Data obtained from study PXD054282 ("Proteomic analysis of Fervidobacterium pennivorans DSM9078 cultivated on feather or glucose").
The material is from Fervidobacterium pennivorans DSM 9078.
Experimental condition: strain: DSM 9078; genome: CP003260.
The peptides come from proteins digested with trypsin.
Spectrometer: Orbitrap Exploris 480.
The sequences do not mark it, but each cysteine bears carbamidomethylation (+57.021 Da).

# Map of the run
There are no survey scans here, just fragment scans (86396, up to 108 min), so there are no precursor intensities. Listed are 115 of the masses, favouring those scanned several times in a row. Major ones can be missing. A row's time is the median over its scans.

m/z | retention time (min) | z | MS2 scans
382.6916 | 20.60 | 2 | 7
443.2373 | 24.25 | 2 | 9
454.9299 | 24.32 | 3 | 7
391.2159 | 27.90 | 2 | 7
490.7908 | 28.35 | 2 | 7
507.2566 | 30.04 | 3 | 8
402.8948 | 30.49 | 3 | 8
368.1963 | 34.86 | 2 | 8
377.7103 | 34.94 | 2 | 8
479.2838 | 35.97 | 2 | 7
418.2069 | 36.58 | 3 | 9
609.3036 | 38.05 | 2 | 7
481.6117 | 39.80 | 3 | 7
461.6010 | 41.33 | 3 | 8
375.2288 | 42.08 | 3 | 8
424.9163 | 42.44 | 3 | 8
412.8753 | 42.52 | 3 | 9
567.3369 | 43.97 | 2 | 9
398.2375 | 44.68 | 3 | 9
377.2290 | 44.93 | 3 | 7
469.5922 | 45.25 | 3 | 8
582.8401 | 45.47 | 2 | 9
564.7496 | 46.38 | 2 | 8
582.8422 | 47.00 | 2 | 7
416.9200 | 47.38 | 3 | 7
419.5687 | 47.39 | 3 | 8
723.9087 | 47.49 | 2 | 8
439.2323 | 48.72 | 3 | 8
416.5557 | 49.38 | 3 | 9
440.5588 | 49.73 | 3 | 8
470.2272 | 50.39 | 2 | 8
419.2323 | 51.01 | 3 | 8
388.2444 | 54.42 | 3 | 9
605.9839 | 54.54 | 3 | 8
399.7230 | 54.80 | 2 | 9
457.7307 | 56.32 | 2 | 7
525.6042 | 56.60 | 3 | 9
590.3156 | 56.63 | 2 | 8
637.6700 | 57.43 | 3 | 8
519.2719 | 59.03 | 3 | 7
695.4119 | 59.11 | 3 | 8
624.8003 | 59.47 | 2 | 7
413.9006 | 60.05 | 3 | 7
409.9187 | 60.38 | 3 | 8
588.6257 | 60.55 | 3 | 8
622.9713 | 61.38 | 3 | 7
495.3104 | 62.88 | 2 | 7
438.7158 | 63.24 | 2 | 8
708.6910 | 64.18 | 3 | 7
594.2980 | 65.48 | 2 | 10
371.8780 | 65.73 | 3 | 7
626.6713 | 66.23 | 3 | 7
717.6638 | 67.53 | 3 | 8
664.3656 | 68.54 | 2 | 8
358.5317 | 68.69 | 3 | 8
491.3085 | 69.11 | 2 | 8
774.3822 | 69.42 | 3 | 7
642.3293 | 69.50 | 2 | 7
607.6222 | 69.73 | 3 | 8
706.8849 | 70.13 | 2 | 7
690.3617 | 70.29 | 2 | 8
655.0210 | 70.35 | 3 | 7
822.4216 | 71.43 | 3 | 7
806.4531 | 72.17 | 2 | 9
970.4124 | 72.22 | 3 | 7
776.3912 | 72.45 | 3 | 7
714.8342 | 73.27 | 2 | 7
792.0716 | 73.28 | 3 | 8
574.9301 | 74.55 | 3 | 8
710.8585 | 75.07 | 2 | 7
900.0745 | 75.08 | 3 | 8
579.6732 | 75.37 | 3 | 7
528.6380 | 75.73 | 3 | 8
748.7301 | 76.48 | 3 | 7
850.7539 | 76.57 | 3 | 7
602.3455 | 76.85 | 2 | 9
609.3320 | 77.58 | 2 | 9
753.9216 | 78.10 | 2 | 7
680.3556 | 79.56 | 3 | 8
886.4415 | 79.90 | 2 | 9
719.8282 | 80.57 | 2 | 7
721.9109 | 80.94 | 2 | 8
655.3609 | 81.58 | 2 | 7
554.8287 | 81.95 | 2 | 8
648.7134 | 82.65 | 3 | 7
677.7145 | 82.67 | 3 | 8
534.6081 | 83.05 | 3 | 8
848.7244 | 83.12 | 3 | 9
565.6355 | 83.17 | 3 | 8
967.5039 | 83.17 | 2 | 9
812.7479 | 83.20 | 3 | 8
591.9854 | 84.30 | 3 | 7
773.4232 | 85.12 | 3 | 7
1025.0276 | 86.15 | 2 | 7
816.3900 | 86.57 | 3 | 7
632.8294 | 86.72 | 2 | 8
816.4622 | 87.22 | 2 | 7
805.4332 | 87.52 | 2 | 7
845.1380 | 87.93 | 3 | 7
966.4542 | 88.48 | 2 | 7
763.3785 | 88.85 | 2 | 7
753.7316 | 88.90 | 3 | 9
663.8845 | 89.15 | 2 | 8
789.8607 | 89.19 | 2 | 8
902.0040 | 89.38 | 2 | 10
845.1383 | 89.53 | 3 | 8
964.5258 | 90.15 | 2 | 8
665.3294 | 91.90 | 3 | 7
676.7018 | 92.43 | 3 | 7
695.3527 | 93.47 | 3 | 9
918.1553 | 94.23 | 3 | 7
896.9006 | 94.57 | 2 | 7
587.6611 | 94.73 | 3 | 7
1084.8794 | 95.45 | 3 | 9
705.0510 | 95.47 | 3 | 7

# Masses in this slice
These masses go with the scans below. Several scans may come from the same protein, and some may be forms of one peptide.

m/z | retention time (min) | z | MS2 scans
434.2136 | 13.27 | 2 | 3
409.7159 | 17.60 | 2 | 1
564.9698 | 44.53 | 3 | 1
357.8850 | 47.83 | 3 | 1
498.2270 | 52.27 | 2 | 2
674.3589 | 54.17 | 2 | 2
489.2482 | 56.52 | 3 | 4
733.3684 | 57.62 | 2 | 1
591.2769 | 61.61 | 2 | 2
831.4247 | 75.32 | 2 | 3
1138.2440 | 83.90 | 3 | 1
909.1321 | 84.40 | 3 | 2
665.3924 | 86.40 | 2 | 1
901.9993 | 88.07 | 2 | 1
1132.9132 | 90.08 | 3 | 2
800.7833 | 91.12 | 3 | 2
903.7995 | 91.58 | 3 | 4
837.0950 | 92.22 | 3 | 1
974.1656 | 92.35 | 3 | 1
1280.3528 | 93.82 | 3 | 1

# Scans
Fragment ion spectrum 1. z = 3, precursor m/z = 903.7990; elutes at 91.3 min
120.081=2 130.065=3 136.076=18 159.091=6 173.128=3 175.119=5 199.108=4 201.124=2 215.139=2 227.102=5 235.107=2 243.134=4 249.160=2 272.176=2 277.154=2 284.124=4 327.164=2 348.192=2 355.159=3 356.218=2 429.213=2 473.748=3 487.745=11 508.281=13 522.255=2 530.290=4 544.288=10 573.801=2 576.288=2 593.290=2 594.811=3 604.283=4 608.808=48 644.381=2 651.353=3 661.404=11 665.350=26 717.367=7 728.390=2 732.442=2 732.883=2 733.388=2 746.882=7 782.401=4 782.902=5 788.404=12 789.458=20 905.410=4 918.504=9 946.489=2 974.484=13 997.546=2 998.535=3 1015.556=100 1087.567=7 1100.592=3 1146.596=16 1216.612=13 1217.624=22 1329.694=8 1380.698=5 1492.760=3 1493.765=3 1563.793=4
Possible peptides:
- TVEHHIAWIELYAMPEGAPYILR (99%)
Ions assigned: 175.119 y1+, 661.404 y5+, 732.442 y6+, 789.458 y7+, 918.504 y8+, 1015.556 y9+, 508.281 y9++, 1146.596 y10+, 573.801 y10++, 1217.624 y11+, 1380.698 y12+, 201.124 b2+, 604.283 b5+, 717.367 b6+, 788.404 b7+, 974.484 b8+, 487.745 b8++, 1087.567 b9+, 544.288 b9++, 1216.612 b10+, 608.808 b10++, 1329.694 b11+, 665.350 b11++, 1492.760 b12+, 746.882 b12++, 1563.793 b13+, 782.401 b13++, 644.381 y5-NH3+, 997.546 y9-H2O+, 998.535 y9-NH3+, 173.128 a2+, 576.288 a5+, 946.489 a8+, 199.108 internal PE-CO, 215.139 internal IE-CO, 227.102 internal PE, 235.107 internal YA, 243.134 internal IE, 249.160 internal LY-CO, 277.154 internal LY, 284.124 internal PEG, 348.192 internal LYA, 355.159 internal PEGA, 356.218 internal IEL, 429.213 internal WIE, 136.076 Y immonium, 159.091 W immonium, 782.902 b13++ isotope, 1493.765 b12+ isotope

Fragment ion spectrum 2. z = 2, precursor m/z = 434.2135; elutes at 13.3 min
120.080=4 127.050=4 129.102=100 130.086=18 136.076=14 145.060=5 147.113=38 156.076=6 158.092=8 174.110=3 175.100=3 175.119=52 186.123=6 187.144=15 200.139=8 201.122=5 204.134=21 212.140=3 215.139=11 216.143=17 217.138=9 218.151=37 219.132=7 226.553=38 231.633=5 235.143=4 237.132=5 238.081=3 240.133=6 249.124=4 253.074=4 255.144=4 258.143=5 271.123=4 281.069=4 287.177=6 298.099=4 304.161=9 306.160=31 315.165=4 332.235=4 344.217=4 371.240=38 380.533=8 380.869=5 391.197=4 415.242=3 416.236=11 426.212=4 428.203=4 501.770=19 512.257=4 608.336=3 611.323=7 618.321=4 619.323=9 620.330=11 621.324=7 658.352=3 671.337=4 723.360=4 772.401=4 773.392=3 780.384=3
Possible peptides:
- SGDFKGEK (90%)
Ions assigned: 147.113 y1+, 608.336 y5+, 723.360 y6+, 780.384 y7+, 145.060 b2+, 129.102 y1-H2O+, 130.086 y1-NH3+, 258.143 y2-H2O+, 315.165 y3-H2O+, 127.050 b2-H2O+, 120.080 F immonium

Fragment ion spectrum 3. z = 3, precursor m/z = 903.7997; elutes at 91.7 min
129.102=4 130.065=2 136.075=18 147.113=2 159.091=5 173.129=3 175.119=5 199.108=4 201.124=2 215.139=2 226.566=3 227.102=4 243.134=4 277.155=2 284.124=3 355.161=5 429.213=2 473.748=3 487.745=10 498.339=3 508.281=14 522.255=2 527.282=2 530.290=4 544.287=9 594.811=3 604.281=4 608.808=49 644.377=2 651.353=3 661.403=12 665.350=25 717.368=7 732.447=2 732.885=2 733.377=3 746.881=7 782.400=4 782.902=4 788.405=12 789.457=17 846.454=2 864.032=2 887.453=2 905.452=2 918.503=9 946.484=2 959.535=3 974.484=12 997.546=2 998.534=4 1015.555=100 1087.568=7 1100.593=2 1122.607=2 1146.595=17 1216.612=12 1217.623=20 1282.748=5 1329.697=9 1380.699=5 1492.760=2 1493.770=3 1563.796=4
Same precursor as scan 1 and at about the same time. The peaks in common include that scan's y6+, y7+, y8+, y9+, y9++, y10+, y11+ and y12+.
Possible peptides:
- TVEHHIAWIELYAMPEGAPYILR (99%)
Ions assigned: 175.119 y1+, 661.403 y5+, 732.447 y6+, 789.457 y7+, 918.503 y8+, 1015.555 y9+, 508.281 y9++, 1146.595 y10+, 1217.623 y11+, 1380.699 y12+, 1493.770 y13+, 201.124 b2+, 604.281 b5+, 717.368 b6+, 788.405 b7+, 974.484 b8+, 487.745 b8++, 1087.568 b9+, 544.287 b9++, 1216.612 b10+, 608.808 b10++, 1329.697 b11+, 665.350 b11++, 1492.760 b12+, 746.881 b12++, 1563.796 b13+, 782.400 b13++, 644.377 y5-NH3+, 997.546 y9-H2O+, 998.534 y9-NH3+, 173.129 a2+, 946.484 a8+, 199.108 internal PE-CO, 215.139 internal IE-CO, 227.102 internal PE, 243.134 internal IE, 277.155 internal LY, 284.124 internal PEG, 355.161 internal PEGA, 429.213 internal WIE, 136.075 Y immonium, 159.091 W immonium, 782.902 b13++ isotope

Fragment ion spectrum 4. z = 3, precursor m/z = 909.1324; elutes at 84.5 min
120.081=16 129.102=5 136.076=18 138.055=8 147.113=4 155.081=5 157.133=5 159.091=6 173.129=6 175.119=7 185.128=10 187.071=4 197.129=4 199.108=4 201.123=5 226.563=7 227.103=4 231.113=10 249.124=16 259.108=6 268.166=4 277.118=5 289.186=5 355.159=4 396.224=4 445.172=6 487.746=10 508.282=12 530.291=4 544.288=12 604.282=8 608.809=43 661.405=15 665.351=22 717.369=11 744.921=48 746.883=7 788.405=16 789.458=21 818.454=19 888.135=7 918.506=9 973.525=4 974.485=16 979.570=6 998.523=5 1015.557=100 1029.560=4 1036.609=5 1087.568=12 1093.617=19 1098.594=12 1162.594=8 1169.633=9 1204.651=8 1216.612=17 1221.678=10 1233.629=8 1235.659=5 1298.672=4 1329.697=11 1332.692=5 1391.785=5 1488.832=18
Compared with scan 3, the neutral mass is about 16.00 Da heavier. Shared peaks include scan 3's b11++, b12++, y1+, y5+, y7+, y8+, y9+ and y9++. Shifted by that mass: scan 3's y10+ to 1162.594, y11+ to 1233.629.
Possible peptides:
- TVEHHIAWIELYAM(ox)PEGAPYILR (99%)
Ions assigned: 175.119 y1+, 661.405 y5+, 789.458 y7+, 918.506 y8+, 1015.557 y9+, 508.282 y9++, 1162.594 y10+, 1233.629 y11+, 201.123 b2+, 604.282 b5+, 717.369 b6+, 788.405 b7+, 974.485 b8+, 487.746 b8++, 1087.568 b9+, 544.288 b9++, 1216.612 b10+, 608.809 b10++, 1329.697 b11+, 665.351 b11++, 746.883 b12++, 998.523 y9-NH3+, 1098.594 y10-CH4SO+, 1169.633 y11-CH4SO+, 1332.692 y12-CH4SO+, 173.129 a2+, 157.133 internal IA-CO, 185.128 internal IA, 187.071 internal EG, 199.108 internal PE-CO, 227.103 internal PE, 355.159 internal PEGA, 445.172 internal AM(ox)PE, 136.076 Y immonium, 159.091 W immonium

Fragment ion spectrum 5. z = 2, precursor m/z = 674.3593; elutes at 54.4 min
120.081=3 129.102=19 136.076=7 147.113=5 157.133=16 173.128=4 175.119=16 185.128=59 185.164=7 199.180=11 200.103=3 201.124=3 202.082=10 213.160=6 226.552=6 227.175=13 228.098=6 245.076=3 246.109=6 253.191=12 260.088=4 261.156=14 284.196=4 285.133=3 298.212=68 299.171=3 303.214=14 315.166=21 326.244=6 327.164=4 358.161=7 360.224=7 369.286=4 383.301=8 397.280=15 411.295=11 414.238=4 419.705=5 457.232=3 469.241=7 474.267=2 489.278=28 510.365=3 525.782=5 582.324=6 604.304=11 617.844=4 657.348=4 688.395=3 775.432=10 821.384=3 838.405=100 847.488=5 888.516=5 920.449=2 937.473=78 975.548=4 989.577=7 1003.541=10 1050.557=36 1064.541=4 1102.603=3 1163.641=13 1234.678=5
Possible peptides:
- SGTVDLSTLNNVK (90%)
Ions assigned: 147.113 y1+, 360.224 y3+, 474.267 y4+, 688.395 y6+, 775.432 y7+, 888.516 y8+, 1003.541 y9+, 1102.603 y10+, 246.109 b3+, 129.102 y1-H2O+, 228.098 b3-H2O+, 327.164 b4-H2O+

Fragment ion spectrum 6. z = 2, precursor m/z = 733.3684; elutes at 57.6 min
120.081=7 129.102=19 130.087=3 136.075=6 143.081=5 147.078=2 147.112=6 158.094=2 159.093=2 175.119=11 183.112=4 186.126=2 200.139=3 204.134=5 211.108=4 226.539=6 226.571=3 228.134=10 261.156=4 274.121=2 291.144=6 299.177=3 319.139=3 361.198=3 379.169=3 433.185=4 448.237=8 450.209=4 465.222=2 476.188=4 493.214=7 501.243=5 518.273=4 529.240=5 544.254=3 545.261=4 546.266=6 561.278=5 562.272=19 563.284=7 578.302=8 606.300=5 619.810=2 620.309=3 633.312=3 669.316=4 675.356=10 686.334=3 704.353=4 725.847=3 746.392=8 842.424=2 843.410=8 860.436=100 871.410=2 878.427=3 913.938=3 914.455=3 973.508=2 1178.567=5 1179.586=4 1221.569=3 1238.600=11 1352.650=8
Possible peptides:
- KGEWFEAEVSVGK (90%)
Ions assigned: 147.112 y1+, 204.134 y2+, 669.316 y12++, 186.126 b2+, 501.243 b4+, 129.102 y1-H2O+, 130.087 y1-NH3+, 120.081 F immonium, 159.093 W immonium

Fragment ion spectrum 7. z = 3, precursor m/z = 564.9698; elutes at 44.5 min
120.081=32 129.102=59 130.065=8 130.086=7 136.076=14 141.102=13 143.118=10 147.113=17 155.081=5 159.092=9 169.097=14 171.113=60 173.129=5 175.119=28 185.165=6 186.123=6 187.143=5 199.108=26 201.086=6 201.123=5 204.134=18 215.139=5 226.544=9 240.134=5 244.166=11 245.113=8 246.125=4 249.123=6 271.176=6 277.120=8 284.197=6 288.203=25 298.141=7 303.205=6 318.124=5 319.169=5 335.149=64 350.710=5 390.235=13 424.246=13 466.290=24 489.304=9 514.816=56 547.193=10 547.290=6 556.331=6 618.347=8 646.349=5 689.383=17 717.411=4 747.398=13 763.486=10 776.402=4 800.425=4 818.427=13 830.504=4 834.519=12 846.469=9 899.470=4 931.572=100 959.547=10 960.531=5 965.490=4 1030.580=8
Possible peptides:
- VKKGEWFEAEVSVGK (99%)
Ions assigned: 147.113 y1+, 204.134 y2+, 303.205 y3+, 390.235 y4+, 489.304 y5+, 618.347 y6+, 689.383 y7+, 818.427 y8+, 965.490 y9+, 129.102 y1-H2O+, 130.086 y1-NH3+, 186.123 y2-H2O+, 120.081 F immonium, 159.092 W immonium

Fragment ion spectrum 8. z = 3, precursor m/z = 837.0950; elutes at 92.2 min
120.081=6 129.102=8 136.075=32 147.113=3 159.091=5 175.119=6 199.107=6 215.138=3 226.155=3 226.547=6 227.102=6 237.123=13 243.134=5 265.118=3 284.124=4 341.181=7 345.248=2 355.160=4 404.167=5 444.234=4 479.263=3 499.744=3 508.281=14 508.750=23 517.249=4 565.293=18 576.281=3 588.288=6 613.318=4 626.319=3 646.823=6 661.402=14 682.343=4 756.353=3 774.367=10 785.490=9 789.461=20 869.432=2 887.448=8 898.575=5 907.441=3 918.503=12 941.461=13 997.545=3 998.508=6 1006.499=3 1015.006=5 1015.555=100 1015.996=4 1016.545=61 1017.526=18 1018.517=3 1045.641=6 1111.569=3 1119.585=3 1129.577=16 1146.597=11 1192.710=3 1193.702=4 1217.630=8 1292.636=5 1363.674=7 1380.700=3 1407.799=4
Against scan 1, the neutral mass is about 200.11 Da lighter. Recurring here: scan 1's y5+, y7+, y8+, y9+, y9++, y10+, y11+ and y12+. Shifted by that mass: scan 1's b5+ to 404.167 (b3+ here), b6+ to 517.249 (b4+ here), b7+ to 588.288 (b5+ here), b8+ to 774.367 (b6+ here), b9+ to 887.448 (b7+ here).
Possible peptides:
- EHHIAWIELYAMPEGAPYILR (99%)
Ions assigned: 175.119 y1+, 661.402 y5+, 789.461 y7+, 918.503 y8+, 1015.555 y9+, 508.281 y9++, 1146.597 y10+, 1217.630 y11+, 1380.700 y12+, 404.167 b3+, 517.249 b4+, 588.288 b5+, 774.367 b6+, 887.448 b7+, 444.234 b7++, 508.750 b8++, 1129.577 b9+, 565.293 b9++, 1292.636 b10+, 646.823 b10++, 1363.674 b11+, 682.343 b11++, 997.545 y9-H2O+, 756.353 b6-H2O+, 499.744 b8-H2O++, 1111.569 b9-H2O+, 199.107 internal PE-CO, 215.138 internal IE-CO, 227.102 internal PE, 243.134 internal IE, 284.124 internal PEG, 355.160 internal PEGA, 136.075 Y immonium, 159.091 W immonium

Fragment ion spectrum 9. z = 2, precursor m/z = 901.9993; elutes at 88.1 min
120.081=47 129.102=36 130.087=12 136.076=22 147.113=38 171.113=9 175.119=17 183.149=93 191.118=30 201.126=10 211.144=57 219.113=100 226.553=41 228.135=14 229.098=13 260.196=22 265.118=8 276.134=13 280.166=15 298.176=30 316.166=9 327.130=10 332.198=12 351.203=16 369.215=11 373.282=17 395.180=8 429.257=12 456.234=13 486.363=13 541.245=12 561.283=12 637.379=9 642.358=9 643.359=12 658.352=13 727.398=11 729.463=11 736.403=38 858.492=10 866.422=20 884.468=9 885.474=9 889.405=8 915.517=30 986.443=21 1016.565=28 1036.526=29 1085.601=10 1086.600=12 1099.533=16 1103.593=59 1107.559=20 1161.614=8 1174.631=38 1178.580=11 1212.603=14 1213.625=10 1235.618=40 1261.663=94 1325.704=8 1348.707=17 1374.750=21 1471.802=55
Possible peptides:
- FALPLSASTGENEILIK (99%)
Ions assigned: 147.113 y1+, 260.196 y2+, 373.282 y3+, 486.363 y4+, 858.492 y7+, 915.517 y8+, 1016.565 y9+, 1103.593 y10+, 1174.631 y11+, 1261.663 y12+, 1374.750 y13+, 1471.802 y14+, 736.403 y14++, 219.113 b2+, 332.198 b3+, 129.102 y1-H2O+, 130.087 y1-NH3+, 727.398 y14-H2O++, 191.118 a2+, 183.149 internal LP-CO, 211.144 internal LP, 280.166 internal PLS-H2O, 298.176 internal PLS, 369.215 internal PLSA, 120.081 F immonium

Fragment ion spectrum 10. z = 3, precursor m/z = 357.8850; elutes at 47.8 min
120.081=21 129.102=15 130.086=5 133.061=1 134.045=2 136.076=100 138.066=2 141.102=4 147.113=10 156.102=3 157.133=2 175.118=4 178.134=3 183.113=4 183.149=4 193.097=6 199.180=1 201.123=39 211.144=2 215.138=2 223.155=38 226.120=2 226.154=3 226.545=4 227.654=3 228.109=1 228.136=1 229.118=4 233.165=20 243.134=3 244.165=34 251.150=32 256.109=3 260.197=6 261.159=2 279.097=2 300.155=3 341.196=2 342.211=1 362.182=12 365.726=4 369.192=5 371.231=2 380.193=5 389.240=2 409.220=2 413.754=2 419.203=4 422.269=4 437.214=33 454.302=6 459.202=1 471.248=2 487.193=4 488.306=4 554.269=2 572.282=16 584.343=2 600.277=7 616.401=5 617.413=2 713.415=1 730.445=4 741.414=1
Possible peptides:
- DILNKVELK (99%)
Ions assigned: 147.113 y1+, 260.197 y2+, 389.240 y3+, 488.306 y4+, 616.401 y5+, 730.445 y6+, 365.726 y6++, 422.269 y7++, 229.118 b2+, 584.343 b5+, 342.211 b6++, 129.102 y1-H2O+, 130.086 y1-NH3+, 371.231 y3-H2O+, 713.415 y6-NH3+, 413.754 y7-NH3++, 201.123 a2+

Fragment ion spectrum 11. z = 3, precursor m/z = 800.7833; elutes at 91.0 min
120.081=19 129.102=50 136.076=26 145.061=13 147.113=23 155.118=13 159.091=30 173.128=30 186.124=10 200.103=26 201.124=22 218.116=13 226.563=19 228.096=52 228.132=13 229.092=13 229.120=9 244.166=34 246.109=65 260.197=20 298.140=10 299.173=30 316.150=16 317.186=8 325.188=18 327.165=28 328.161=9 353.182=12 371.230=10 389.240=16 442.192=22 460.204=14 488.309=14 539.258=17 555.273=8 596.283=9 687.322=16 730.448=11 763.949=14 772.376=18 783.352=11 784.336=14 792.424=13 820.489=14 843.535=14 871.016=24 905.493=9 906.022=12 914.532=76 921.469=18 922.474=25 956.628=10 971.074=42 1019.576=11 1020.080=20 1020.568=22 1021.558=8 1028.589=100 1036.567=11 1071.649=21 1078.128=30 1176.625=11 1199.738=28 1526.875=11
Against scan 10, the neutral mass is about 1328.69 Da heavier. The peaks in common include that scan's y1+, y2+, y3+, y4+ and y6+.
Possible peptides:
- SGTVDLSTLNNVKDILNKVELK (99%)
Ions assigned: 147.113 y1+, 260.197 y2+, 389.240 y3+, 488.309 y4+, 730.448 y6+, 843.535 y7+, 1071.649 y9+, 1199.738 y10+, 763.949 y13++, 820.489 y14++, 871.016 y15++, 914.532 y16++, 971.074 y17++, 1028.589 y18++, 1078.128 y19++, 145.061 b2+, 246.109 b3+, 460.204 b5+, 129.102 y1-H2O+, 371.230 y3-H2O+, 906.022 y16-NH3++, 1019.576 y18-H2O++, 1020.080 y18-NH3++, 228.096 b3-H2O+, 327.165 b4-H2O+, 442.192 b5-H2O+, 555.273 b6-H2O+, 218.116 a3+, 173.128 internal TV-CO, 201.124 internal TV, 229.092 internal NN, 229.120 internal DL, 298.140 internal TVD-H2O, 316.150 internal TVD, 328.161 internal NNV

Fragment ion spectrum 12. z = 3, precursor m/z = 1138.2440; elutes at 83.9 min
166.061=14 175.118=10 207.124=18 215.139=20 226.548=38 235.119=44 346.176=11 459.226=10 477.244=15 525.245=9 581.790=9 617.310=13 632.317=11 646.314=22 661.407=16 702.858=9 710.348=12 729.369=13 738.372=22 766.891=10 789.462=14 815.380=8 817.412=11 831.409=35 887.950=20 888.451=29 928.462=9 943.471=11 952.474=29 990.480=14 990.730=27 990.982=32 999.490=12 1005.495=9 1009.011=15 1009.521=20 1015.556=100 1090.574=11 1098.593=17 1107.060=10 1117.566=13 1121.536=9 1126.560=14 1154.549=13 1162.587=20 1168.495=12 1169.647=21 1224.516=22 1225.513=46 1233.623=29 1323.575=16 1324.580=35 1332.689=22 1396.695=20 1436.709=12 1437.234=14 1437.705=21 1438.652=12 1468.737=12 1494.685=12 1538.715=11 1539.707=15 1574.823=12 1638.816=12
Against scan 4, the neutral mass is about 687.33 Da heavier. The peaks in common include scan 4's y1+, y5+, y7+, y9+, y10+ and y11+. Moved by the same mass, divided by the ion's charge: scan 4's b2+ to 888.451 (b8+ here), b8++ to 831.409 (b14++ here), b9++ to 887.950 (b15++ here), b10++ to 952.474 (b16++ here), b11++ to 1009.011 (b17++ here).
Possible peptides:
- EIPHPNTVEHHIAWIELYAM(ox)PEGAPYILR (99%)
Ions assigned: 175.118 y1+, 661.407 y5+, 789.462 y7+, 1015.556 y9+, 1162.587 y10+, 581.790 y10++, 1233.623 y11+, 617.310 y11++, 1396.695 y12+, 1638.816 y14+, 1468.737 y25++, 477.244 b4+, 888.451 b8+, 1154.549 b10+, 646.314 b11++, 702.858 b12++, 738.372 b13++, 831.409 b14++, 887.950 b15++, 952.474 b16++, 1009.011 b17++, 1098.593 y10-CH4SO+, 1332.689 y12-CH4SO+, 1574.823 y14-CH4SO+, 459.226 b4-H2O+, 999.490 b9-H2O+, 729.369 b13-H2O++, 943.471 b16-H2O++, 1117.566 b19-NH3++, 215.139 a2+, 1126.560 a10+, 207.124 internal PH-CO, 235.119 internal PH, 1009.521 b17++ isotope

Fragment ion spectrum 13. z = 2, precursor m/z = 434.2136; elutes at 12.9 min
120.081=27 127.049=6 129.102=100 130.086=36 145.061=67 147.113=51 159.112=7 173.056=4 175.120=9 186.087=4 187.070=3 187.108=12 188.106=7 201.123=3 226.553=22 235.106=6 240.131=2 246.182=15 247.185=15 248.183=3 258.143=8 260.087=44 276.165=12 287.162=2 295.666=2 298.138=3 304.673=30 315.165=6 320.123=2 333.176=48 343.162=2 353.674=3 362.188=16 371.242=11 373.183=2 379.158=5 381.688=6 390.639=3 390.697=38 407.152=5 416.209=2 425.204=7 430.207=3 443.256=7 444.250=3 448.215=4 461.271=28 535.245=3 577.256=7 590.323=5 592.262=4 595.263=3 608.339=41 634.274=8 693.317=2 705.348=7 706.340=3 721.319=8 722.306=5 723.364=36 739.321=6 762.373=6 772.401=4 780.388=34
The same precursor as scan 2 and at about the same time. The peaks in common include that scan's b2+, y1+, y5+, y6+ and y7+.
Possible peptides:
- SGDFKGEK (99%)
Ions assigned: 147.113 y1+, 333.176 y3+, 461.271 y4+, 608.339 y5+, 304.673 y5++, 723.364 y6+, 362.188 y6++, 780.388 y7+, 390.697 y7++, 145.061 b2+, 260.087 b3+, 407.152 b4+, 535.245 b5+, 721.319 b7+, 129.102 y1-H2O+, 130.086 y1-NH3+, 258.143 y2-H2O+, 315.165 y3-H2O+, 443.256 y4-H2O+, 295.666 y5-H2O++, 706.340 y6-NH3+, 353.674 y6-NH3++, 762.373 y7-H2O+, 381.688 y7-H2O++, 127.049 b2-H2O+, 379.158 a4+, 693.317 a7+, 425.204 precursor-H2O++, 173.056 internal GD, 187.070 internal GE, 320.123 internal GDF, 120.081 F immonium

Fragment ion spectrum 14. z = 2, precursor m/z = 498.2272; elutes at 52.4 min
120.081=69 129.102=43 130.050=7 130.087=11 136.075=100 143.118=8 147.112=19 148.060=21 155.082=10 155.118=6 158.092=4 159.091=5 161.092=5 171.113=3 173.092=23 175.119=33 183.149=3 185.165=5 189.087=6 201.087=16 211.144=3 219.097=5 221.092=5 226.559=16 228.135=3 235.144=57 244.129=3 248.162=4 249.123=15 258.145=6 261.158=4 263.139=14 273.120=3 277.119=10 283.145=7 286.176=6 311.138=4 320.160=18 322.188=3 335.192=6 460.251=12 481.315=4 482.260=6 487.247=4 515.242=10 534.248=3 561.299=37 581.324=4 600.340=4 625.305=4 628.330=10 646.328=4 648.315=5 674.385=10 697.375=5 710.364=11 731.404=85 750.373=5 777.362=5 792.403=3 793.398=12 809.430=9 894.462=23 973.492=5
Possible peptides:
- KGEWFEAE (45%)
Ions assigned: 148.060 y1+, 219.097 y2+, 648.315 b5+, 777.362 b6+, 130.050 y1-H2O+, 201.087 y2-H2O+, 120.081 F immonium, 159.091 W immonium

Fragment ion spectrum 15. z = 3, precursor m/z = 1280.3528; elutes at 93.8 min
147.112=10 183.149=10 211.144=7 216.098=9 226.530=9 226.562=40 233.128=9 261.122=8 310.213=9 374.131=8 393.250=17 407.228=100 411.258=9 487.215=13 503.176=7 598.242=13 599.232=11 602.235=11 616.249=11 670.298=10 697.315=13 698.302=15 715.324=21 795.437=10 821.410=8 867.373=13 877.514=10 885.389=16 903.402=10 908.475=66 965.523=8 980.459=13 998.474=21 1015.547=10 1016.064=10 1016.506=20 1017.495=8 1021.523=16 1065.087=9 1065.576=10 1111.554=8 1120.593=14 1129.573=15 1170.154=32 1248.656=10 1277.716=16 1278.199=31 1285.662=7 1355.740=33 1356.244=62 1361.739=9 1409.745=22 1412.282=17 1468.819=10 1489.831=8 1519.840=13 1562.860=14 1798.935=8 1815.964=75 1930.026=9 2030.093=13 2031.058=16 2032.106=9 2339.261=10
Possible peptides:
- LGSNDEVSTLIGVSQPIVTIPNDKLQVISNSNVPYK (99%)
Ions assigned: 147.112 y1+, 407.228 y3+, 821.410 y7+, 1021.523 y9+, 1120.593 y10+, 1248.656 y11+, 1361.739 y12+, 1489.831 y13+, 1815.964 y16+, 908.475 y16++, 2030.093 y18+, 1015.547 y18++, 1065.087 y19++, 2339.261 y21+, 1170.154 y21++, 1277.716 y23++, 1355.740 y25++, 1412.282 y26++, 1468.819 y27++, 1562.860 y29++, 487.215 b5+, 616.249 b6+, 715.324 b7+, 903.402 b9+, 1129.573 b11+, 1285.662 b13+, 1409.745 b27++, 1798.935 y16-NH3+, 598.242 b6-H2O+, 599.232 b6-NH3+, 697.315 b7-H2O+, 698.302 b7-NH3+, 885.389 b9-H2O+, 998.474 b10-H2O+, 1111.554 b11-H2O+, 183.149 internal PI-CO, 211.144 internal PI, 216.098 internal SQ, 233.128 internal PY-CO, 261.122 internal PY, 310.213 internal PIV, 374.131 internal GSND, 411.258 internal PIVT, 1356.244 y25++ isotope

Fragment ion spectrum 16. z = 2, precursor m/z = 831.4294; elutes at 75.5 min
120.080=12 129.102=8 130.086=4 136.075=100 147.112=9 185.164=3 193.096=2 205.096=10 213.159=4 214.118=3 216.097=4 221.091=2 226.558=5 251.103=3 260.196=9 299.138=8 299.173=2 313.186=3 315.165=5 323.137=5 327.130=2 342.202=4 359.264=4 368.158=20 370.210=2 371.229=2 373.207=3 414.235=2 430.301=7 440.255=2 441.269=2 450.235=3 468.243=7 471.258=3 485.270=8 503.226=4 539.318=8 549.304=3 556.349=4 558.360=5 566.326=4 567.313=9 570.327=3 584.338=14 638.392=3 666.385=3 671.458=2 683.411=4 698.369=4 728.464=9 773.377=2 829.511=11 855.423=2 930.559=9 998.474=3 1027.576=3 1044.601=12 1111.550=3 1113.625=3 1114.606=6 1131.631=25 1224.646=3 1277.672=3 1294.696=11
Possible peptides:
- FGYYSNTTGLQAVLK (99%)
Ions assigned: 147.112 y1+, 260.196 y2+, 359.264 y3+, 430.301 y4+, 558.360 y5+, 728.464 y7+, 829.511 y8+, 930.559 y9+, 1044.601 y10+, 1131.631 y11+, 1294.696 y12+, 205.096 b2+, 368.158 b3+, 129.102 y1-H2O+, 130.086 y1-NH3+, 1027.576 y10-NH3+, 1113.625 y11-H2O+, 1114.606 y11-NH3+, 1277.672 y12-NH3+, 185.164 internal VL-CO, 193.096 internal GY-CO, 213.159 internal VL, 216.097 internal NT, 221.091 internal GY, 251.103 internal YS, 299.173 internal GLQ, 313.186 internal LQA, 370.210 internal GLQA, 373.207 internal TTGL, 120.080 F immonium, 136.075 Y immonium

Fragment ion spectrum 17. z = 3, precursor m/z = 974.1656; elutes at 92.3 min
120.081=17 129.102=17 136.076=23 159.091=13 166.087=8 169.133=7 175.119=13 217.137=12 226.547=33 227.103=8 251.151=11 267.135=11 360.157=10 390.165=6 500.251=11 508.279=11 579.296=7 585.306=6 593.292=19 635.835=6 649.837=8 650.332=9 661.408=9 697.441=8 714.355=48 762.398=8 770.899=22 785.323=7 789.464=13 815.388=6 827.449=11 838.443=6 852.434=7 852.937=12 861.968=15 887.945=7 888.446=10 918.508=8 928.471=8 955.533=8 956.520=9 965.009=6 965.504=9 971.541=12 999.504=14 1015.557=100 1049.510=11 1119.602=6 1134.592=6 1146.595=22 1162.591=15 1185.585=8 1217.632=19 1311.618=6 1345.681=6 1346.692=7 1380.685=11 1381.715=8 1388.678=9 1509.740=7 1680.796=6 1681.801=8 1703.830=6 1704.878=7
Against scan 3, the neutral mass is about 211.10 Da heavier. Shared peaks include scan 3's y5+, y7+, y8+, y9+, y9++, y10+, y11+ and y12+. Moved by the same mass, divided by the ion's charge: that scan's b5+ to 815.388 (b7+ here), b6+ to 928.471 (b8+ here), b7+ to 999.504 (b9+ here), b8+ to 1185.585 (b10+ here), b8++ to 593.292 (b10++ here).
Possible peptides:
- PNTVEHHIAWIELYAMPEGAPYILR (99%)
Ions assigned: 175.119 y1+, 661.408 y5+, 789.464 y7+, 918.508 y8+, 1015.557 y9+, 508.279 y9++, 1146.595 y10+, 1217.632 y11+, 1380.685 y12+, 815.388 b7+, 928.471 b8+, 999.504 b9+, 500.251 b9++, 1185.585 b10+, 593.292 b10++, 649.837 b11++, 714.355 b12++, 770.899 b13++, 1703.830 b14+, 852.434 b14++, 887.945 b15++, 1346.692 y23-NH3++, 762.398 b13-NH3++, 227.103 internal PE, 251.151 internal HI, 136.076 Y immonium, 159.091 W immonium, 852.937 b14++ isotope, 888.446 b15++ isotope

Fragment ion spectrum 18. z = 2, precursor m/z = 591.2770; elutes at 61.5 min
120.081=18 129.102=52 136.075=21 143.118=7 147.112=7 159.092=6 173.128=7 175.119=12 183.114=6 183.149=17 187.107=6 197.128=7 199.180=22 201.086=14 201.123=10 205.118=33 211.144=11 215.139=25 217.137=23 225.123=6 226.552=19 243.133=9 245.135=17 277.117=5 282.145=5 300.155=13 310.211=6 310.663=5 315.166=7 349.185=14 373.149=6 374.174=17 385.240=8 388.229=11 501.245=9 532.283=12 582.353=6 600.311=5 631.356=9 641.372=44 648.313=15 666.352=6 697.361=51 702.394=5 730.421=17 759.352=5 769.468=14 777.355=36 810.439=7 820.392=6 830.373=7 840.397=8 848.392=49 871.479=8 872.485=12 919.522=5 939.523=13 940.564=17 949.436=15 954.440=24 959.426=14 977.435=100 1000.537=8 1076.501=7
Possible peptides:
- KGEWFEAEVS (99%)
Ions assigned: 205.118 y2+, 315.166 b3+, 501.245 b4+, 648.313 b5+, 777.355 b6+, 848.392 b7+, 977.435 b8+, 1076.501 b9+, 187.107 y2-H2O+, 759.352 b6-H2O+, 959.426 b8-H2O+, 820.392 a7+, 949.436 a8+, 282.145 internal AEV-H2O, 300.155 internal AEV, 373.149 internal GEW, 120.081 F immonium, 159.092 W immonium

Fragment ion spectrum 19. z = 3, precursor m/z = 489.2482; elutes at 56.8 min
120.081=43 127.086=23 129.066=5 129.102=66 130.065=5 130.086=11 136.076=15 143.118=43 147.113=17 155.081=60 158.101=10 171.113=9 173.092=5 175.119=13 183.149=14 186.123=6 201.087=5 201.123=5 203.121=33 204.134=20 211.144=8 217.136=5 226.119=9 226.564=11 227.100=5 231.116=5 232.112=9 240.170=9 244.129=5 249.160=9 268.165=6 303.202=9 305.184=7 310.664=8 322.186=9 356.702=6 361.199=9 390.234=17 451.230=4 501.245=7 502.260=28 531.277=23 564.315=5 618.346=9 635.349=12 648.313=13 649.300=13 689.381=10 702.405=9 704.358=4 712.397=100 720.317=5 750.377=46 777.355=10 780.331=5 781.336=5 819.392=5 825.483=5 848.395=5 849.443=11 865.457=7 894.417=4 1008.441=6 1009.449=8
The same neutral mass as scan 6, in a different charge state. Recurring here: that scan's b2+, b4+, y1+ and y2+.
Possible peptides:
- KGEWFEAEVSVGK (99%)
Ions assigned: 147.113 y1+, 204.134 y2+, 303.202 y3+, 390.234 y4+, 618.346 y6+, 689.381 y7+, 186.123 b2+, 501.245 b4+, 648.313 b5+, 777.355 b6+, 848.395 b7+, 129.102 y1-H2O+, 130.086 y1-NH3+, 120.081 F immonium

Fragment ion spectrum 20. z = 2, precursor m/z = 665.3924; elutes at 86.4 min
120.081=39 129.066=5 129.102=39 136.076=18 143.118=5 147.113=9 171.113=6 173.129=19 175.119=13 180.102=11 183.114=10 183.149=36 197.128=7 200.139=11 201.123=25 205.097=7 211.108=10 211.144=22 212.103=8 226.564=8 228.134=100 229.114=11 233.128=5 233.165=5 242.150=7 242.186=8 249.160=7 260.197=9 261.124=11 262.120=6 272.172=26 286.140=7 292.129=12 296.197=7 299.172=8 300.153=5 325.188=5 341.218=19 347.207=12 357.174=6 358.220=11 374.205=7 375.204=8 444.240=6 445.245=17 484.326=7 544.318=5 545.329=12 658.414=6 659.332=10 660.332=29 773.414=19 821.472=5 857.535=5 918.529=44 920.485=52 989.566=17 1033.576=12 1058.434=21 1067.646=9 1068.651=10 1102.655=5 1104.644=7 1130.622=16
Possible peptides:
- LNIAPYIAVDLK (99%)
Ions assigned: 147.113 y1+, 260.197 y2+, 545.329 y5+, 658.414 y6+, 821.472 y7+, 918.529 y8+, 989.566 y9+, 1102.655 y10+, 228.134 b2+, 341.218 b3+, 129.102 y1-H2O+, 242.186 y2-H2O+, 211.108 b2-NH3+, 200.139 a2+, 286.140 internal AVD, 299.172 internal NIA, 374.205 internal PYI, 445.245 internal IAPY, 136.076 Y immonium

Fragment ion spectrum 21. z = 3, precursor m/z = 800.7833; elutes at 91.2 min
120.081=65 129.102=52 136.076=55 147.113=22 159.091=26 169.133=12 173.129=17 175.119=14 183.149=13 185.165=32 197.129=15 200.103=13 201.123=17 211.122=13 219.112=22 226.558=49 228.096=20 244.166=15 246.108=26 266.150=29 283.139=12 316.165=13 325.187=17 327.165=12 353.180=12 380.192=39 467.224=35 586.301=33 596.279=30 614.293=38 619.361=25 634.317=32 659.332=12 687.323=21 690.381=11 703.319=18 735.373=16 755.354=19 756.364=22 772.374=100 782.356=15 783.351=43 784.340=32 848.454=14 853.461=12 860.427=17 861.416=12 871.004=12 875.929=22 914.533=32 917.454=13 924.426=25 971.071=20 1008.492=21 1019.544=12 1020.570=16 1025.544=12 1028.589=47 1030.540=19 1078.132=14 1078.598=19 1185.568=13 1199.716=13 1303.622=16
The same precursor as scan 11 and at about the same time. The peaks in common include scan 11's b3+, y1+, y10+, y15++, y16++, y17++, y18++ and y19++.
Possible peptides:
- SGTVDLSTLNNVKDILNKVELK (90%)
Ions assigned: 147.113 y1+, 1199.716 y10+, 871.004 y15++, 914.533 y16++, 971.071 y17++, 1028.589 y18++, 1078.132 y19++, 246.108 b3+, 129.102 y1-H2O+, 228.096 b3-H2O+, 327.165 b4-H2O+

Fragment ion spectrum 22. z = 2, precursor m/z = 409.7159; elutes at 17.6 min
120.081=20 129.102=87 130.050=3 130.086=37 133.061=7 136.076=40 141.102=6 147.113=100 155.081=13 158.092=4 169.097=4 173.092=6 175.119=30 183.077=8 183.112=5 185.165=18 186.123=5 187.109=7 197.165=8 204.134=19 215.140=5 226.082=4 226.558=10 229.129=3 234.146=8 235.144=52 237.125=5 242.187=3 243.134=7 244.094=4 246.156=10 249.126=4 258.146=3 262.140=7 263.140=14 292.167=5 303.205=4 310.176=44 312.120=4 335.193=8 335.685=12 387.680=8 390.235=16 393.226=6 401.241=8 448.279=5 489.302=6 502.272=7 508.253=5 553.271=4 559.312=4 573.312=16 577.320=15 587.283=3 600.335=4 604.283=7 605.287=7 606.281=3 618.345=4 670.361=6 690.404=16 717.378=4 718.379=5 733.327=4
Relative to scan 19, this peptide measures about 647.31 Da lighter. Shared peaks include that scan's y1+, y2+, y3+, y4+ and y6+.
Possible peptides:
- EAEVSVGK (99%)
Ions assigned: 147.113 y1+, 204.134 y2+, 303.205 y3+, 390.235 y4+, 489.302 y5+, 618.345 y6+, 129.102 y1-H2O+, 130.086 y1-NH3+, 186.123 y2-H2O+, 187.109 y2-NH3+, 600.335 y6-H2O+, 183.077 b2-H2O+, 312.120 b3-H2O+, 173.092 a2+

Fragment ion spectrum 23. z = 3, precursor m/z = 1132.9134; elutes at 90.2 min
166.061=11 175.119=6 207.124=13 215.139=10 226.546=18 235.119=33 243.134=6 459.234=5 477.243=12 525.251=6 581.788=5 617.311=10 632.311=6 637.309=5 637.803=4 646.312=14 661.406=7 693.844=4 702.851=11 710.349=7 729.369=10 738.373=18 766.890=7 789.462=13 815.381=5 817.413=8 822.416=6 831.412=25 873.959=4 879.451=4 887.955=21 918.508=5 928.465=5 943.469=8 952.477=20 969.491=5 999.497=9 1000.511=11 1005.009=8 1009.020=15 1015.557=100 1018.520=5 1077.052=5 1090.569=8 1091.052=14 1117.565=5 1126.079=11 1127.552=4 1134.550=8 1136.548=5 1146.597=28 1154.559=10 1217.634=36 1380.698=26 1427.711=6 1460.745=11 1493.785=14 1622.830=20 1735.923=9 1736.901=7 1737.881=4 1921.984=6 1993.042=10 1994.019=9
Relative to scan 12, this peptide measures about 15.99 Da lighter. Shared peaks include scan 12's b14++, b15++, b16++, b17++, y1+, y5+, y7+ and y9+. Shifted by that mass, divided by the ion's charge: that scan's y10+ to 1146.597, y11+ to 1217.634, y12+ to 1380.698, y14+ to 1622.830, y25++ to 1460.745.
Possible peptides:
- EIPHPNTVEHHIAWIELYAMPEGAPYILR (99%)
Ions assigned: 175.119 y1+, 661.406 y5+, 789.462 y7+, 918.508 y8+, 1015.557 y9+, 1146.597 y10+, 1217.634 y11+, 1380.698 y12+, 1493.785 y13+, 1622.830 y14+, 1735.923 y15+, 1921.984 y16+, 1993.042 y17+, 1460.745 y25++, 243.134 b2+, 477.243 b4+, 1154.559 b10+, 646.312 b11++, 702.851 b12++, 738.373 b13++, 831.412 b14++, 887.955 b15++, 952.477 b16++, 1009.020 b17++, 1126.079 b19++, 459.234 b4-H2O+, 999.497 b9-H2O+, 1136.548 b10-H2O+, 637.309 b11-H2O++, 637.803 b11-NH3++, 693.844 b12-H2O++, 729.369 b13-H2O++, 943.469 b16-H2O++, 1000.511 b17-NH3++, 1117.565 b19-NH3++, 215.139 a2+, 207.124 internal PH-CO, 235.119 internal PH

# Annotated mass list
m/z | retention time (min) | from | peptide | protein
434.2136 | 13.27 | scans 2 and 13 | SGDFKGEK | Desulfoferrodoxin ferrous iron-binding domain protein (H9UAW6)
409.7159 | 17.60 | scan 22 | EAEVSVGK | Desulfoferrodoxin ferrous iron-binding domain protein (H9UAW6)
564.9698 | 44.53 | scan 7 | VKKGEWFEAEVSVGK | Desulfoferrodoxin ferrous iron-binding domain protein (H9UAW6)
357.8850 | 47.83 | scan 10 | DILNKVELK | Uncharacterized protein (H9UEL8)
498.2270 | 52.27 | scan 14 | KGEWFEAE (only a guess) | Desulfoferrodoxin ferrous iron-binding domain protein (H9UAW6), if the peptide is right
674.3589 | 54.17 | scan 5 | SGTVDLSTLNNVK | Uncharacterized protein (H9UEL8)
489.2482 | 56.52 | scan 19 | KGEWFEAEVSVGK | Desulfoferrodoxin ferrous iron-binding domain protein (H9UAW6)
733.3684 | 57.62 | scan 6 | KGEWFEAEVSVGK | Desulfoferrodoxin ferrous iron-binding domain protein (H9UAW6)
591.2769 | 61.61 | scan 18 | KGEWFEAEVS | Desulfoferrodoxin ferrous iron-binding domain protein (H9UAW6)
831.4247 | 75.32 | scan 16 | FGYYSNTTGLQAVLK | Uncharacterized protein (H9UEL8)
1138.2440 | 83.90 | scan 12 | EIPHPNTVEHHIAWIELYAM(ox)PEGAPYILR | Desulfoferrodoxin ferrous iron-binding domain protein (H9UAW6)
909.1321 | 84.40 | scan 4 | TVEHHIAWIELYAM(ox)PEGAPYILR | Desulfoferrodoxin ferrous iron-binding domain protein (H9UAW6)
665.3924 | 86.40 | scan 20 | LNIAPYIAVDLK | Uncharacterized protein (H9UEL8)
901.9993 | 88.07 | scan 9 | FALPLSASTGENEILIK | Uncharacterized protein (H9UEL8)
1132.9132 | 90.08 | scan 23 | EIPHPNTVEHHIAWIELYAMPEGAPYILR | Desulfoferrodoxin ferrous iron-binding domain protein (H9UAW6)
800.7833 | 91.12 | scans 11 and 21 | SGTVDLSTLNNVKDILNKVELK | Uncharacterized protein (H9UEL8)
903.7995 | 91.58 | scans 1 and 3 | TVEHHIAWIELYAMPEGAPYILR | Desulfoferrodoxin ferrous iron-binding domain protein (H9UAW6)
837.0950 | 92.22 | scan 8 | EHHIAWIELYAMPEGAPYILR | Desulfoferrodoxin ferrous iron-binding domain protein (H9UAW6)
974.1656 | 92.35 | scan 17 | PNTVEHHIAWIELYAMPEGAPYILR | Desulfoferrodoxin ferrous iron-binding domain protein (H9UAW6)
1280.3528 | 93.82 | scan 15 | LGSNDEVSTLIGVSQPIVTIPNDKLQVISNSNVPYK | Uncharacterized protein (H9UEL8)

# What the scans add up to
- Scans 1, 2, 3, 4, 6, 7, 8, 12, 13, 17, 18, 19, 22 and 23: 9 peptides of Desulfoferrodoxin ferrous iron-binding domain protein (Ferpe_0521, H9UAW6). These scans cover residues 8-15 and 26-69 of its 118 residues. Scan 14 may belong here too.
- Scans 5, 9, 10, 11, 15, 16, 20 and 21: 7 peptides of Uncharacterized protein (Ferpe_1912, H9UEL8). These scans cover residues 707-796 and 813-824 of its 833 residues.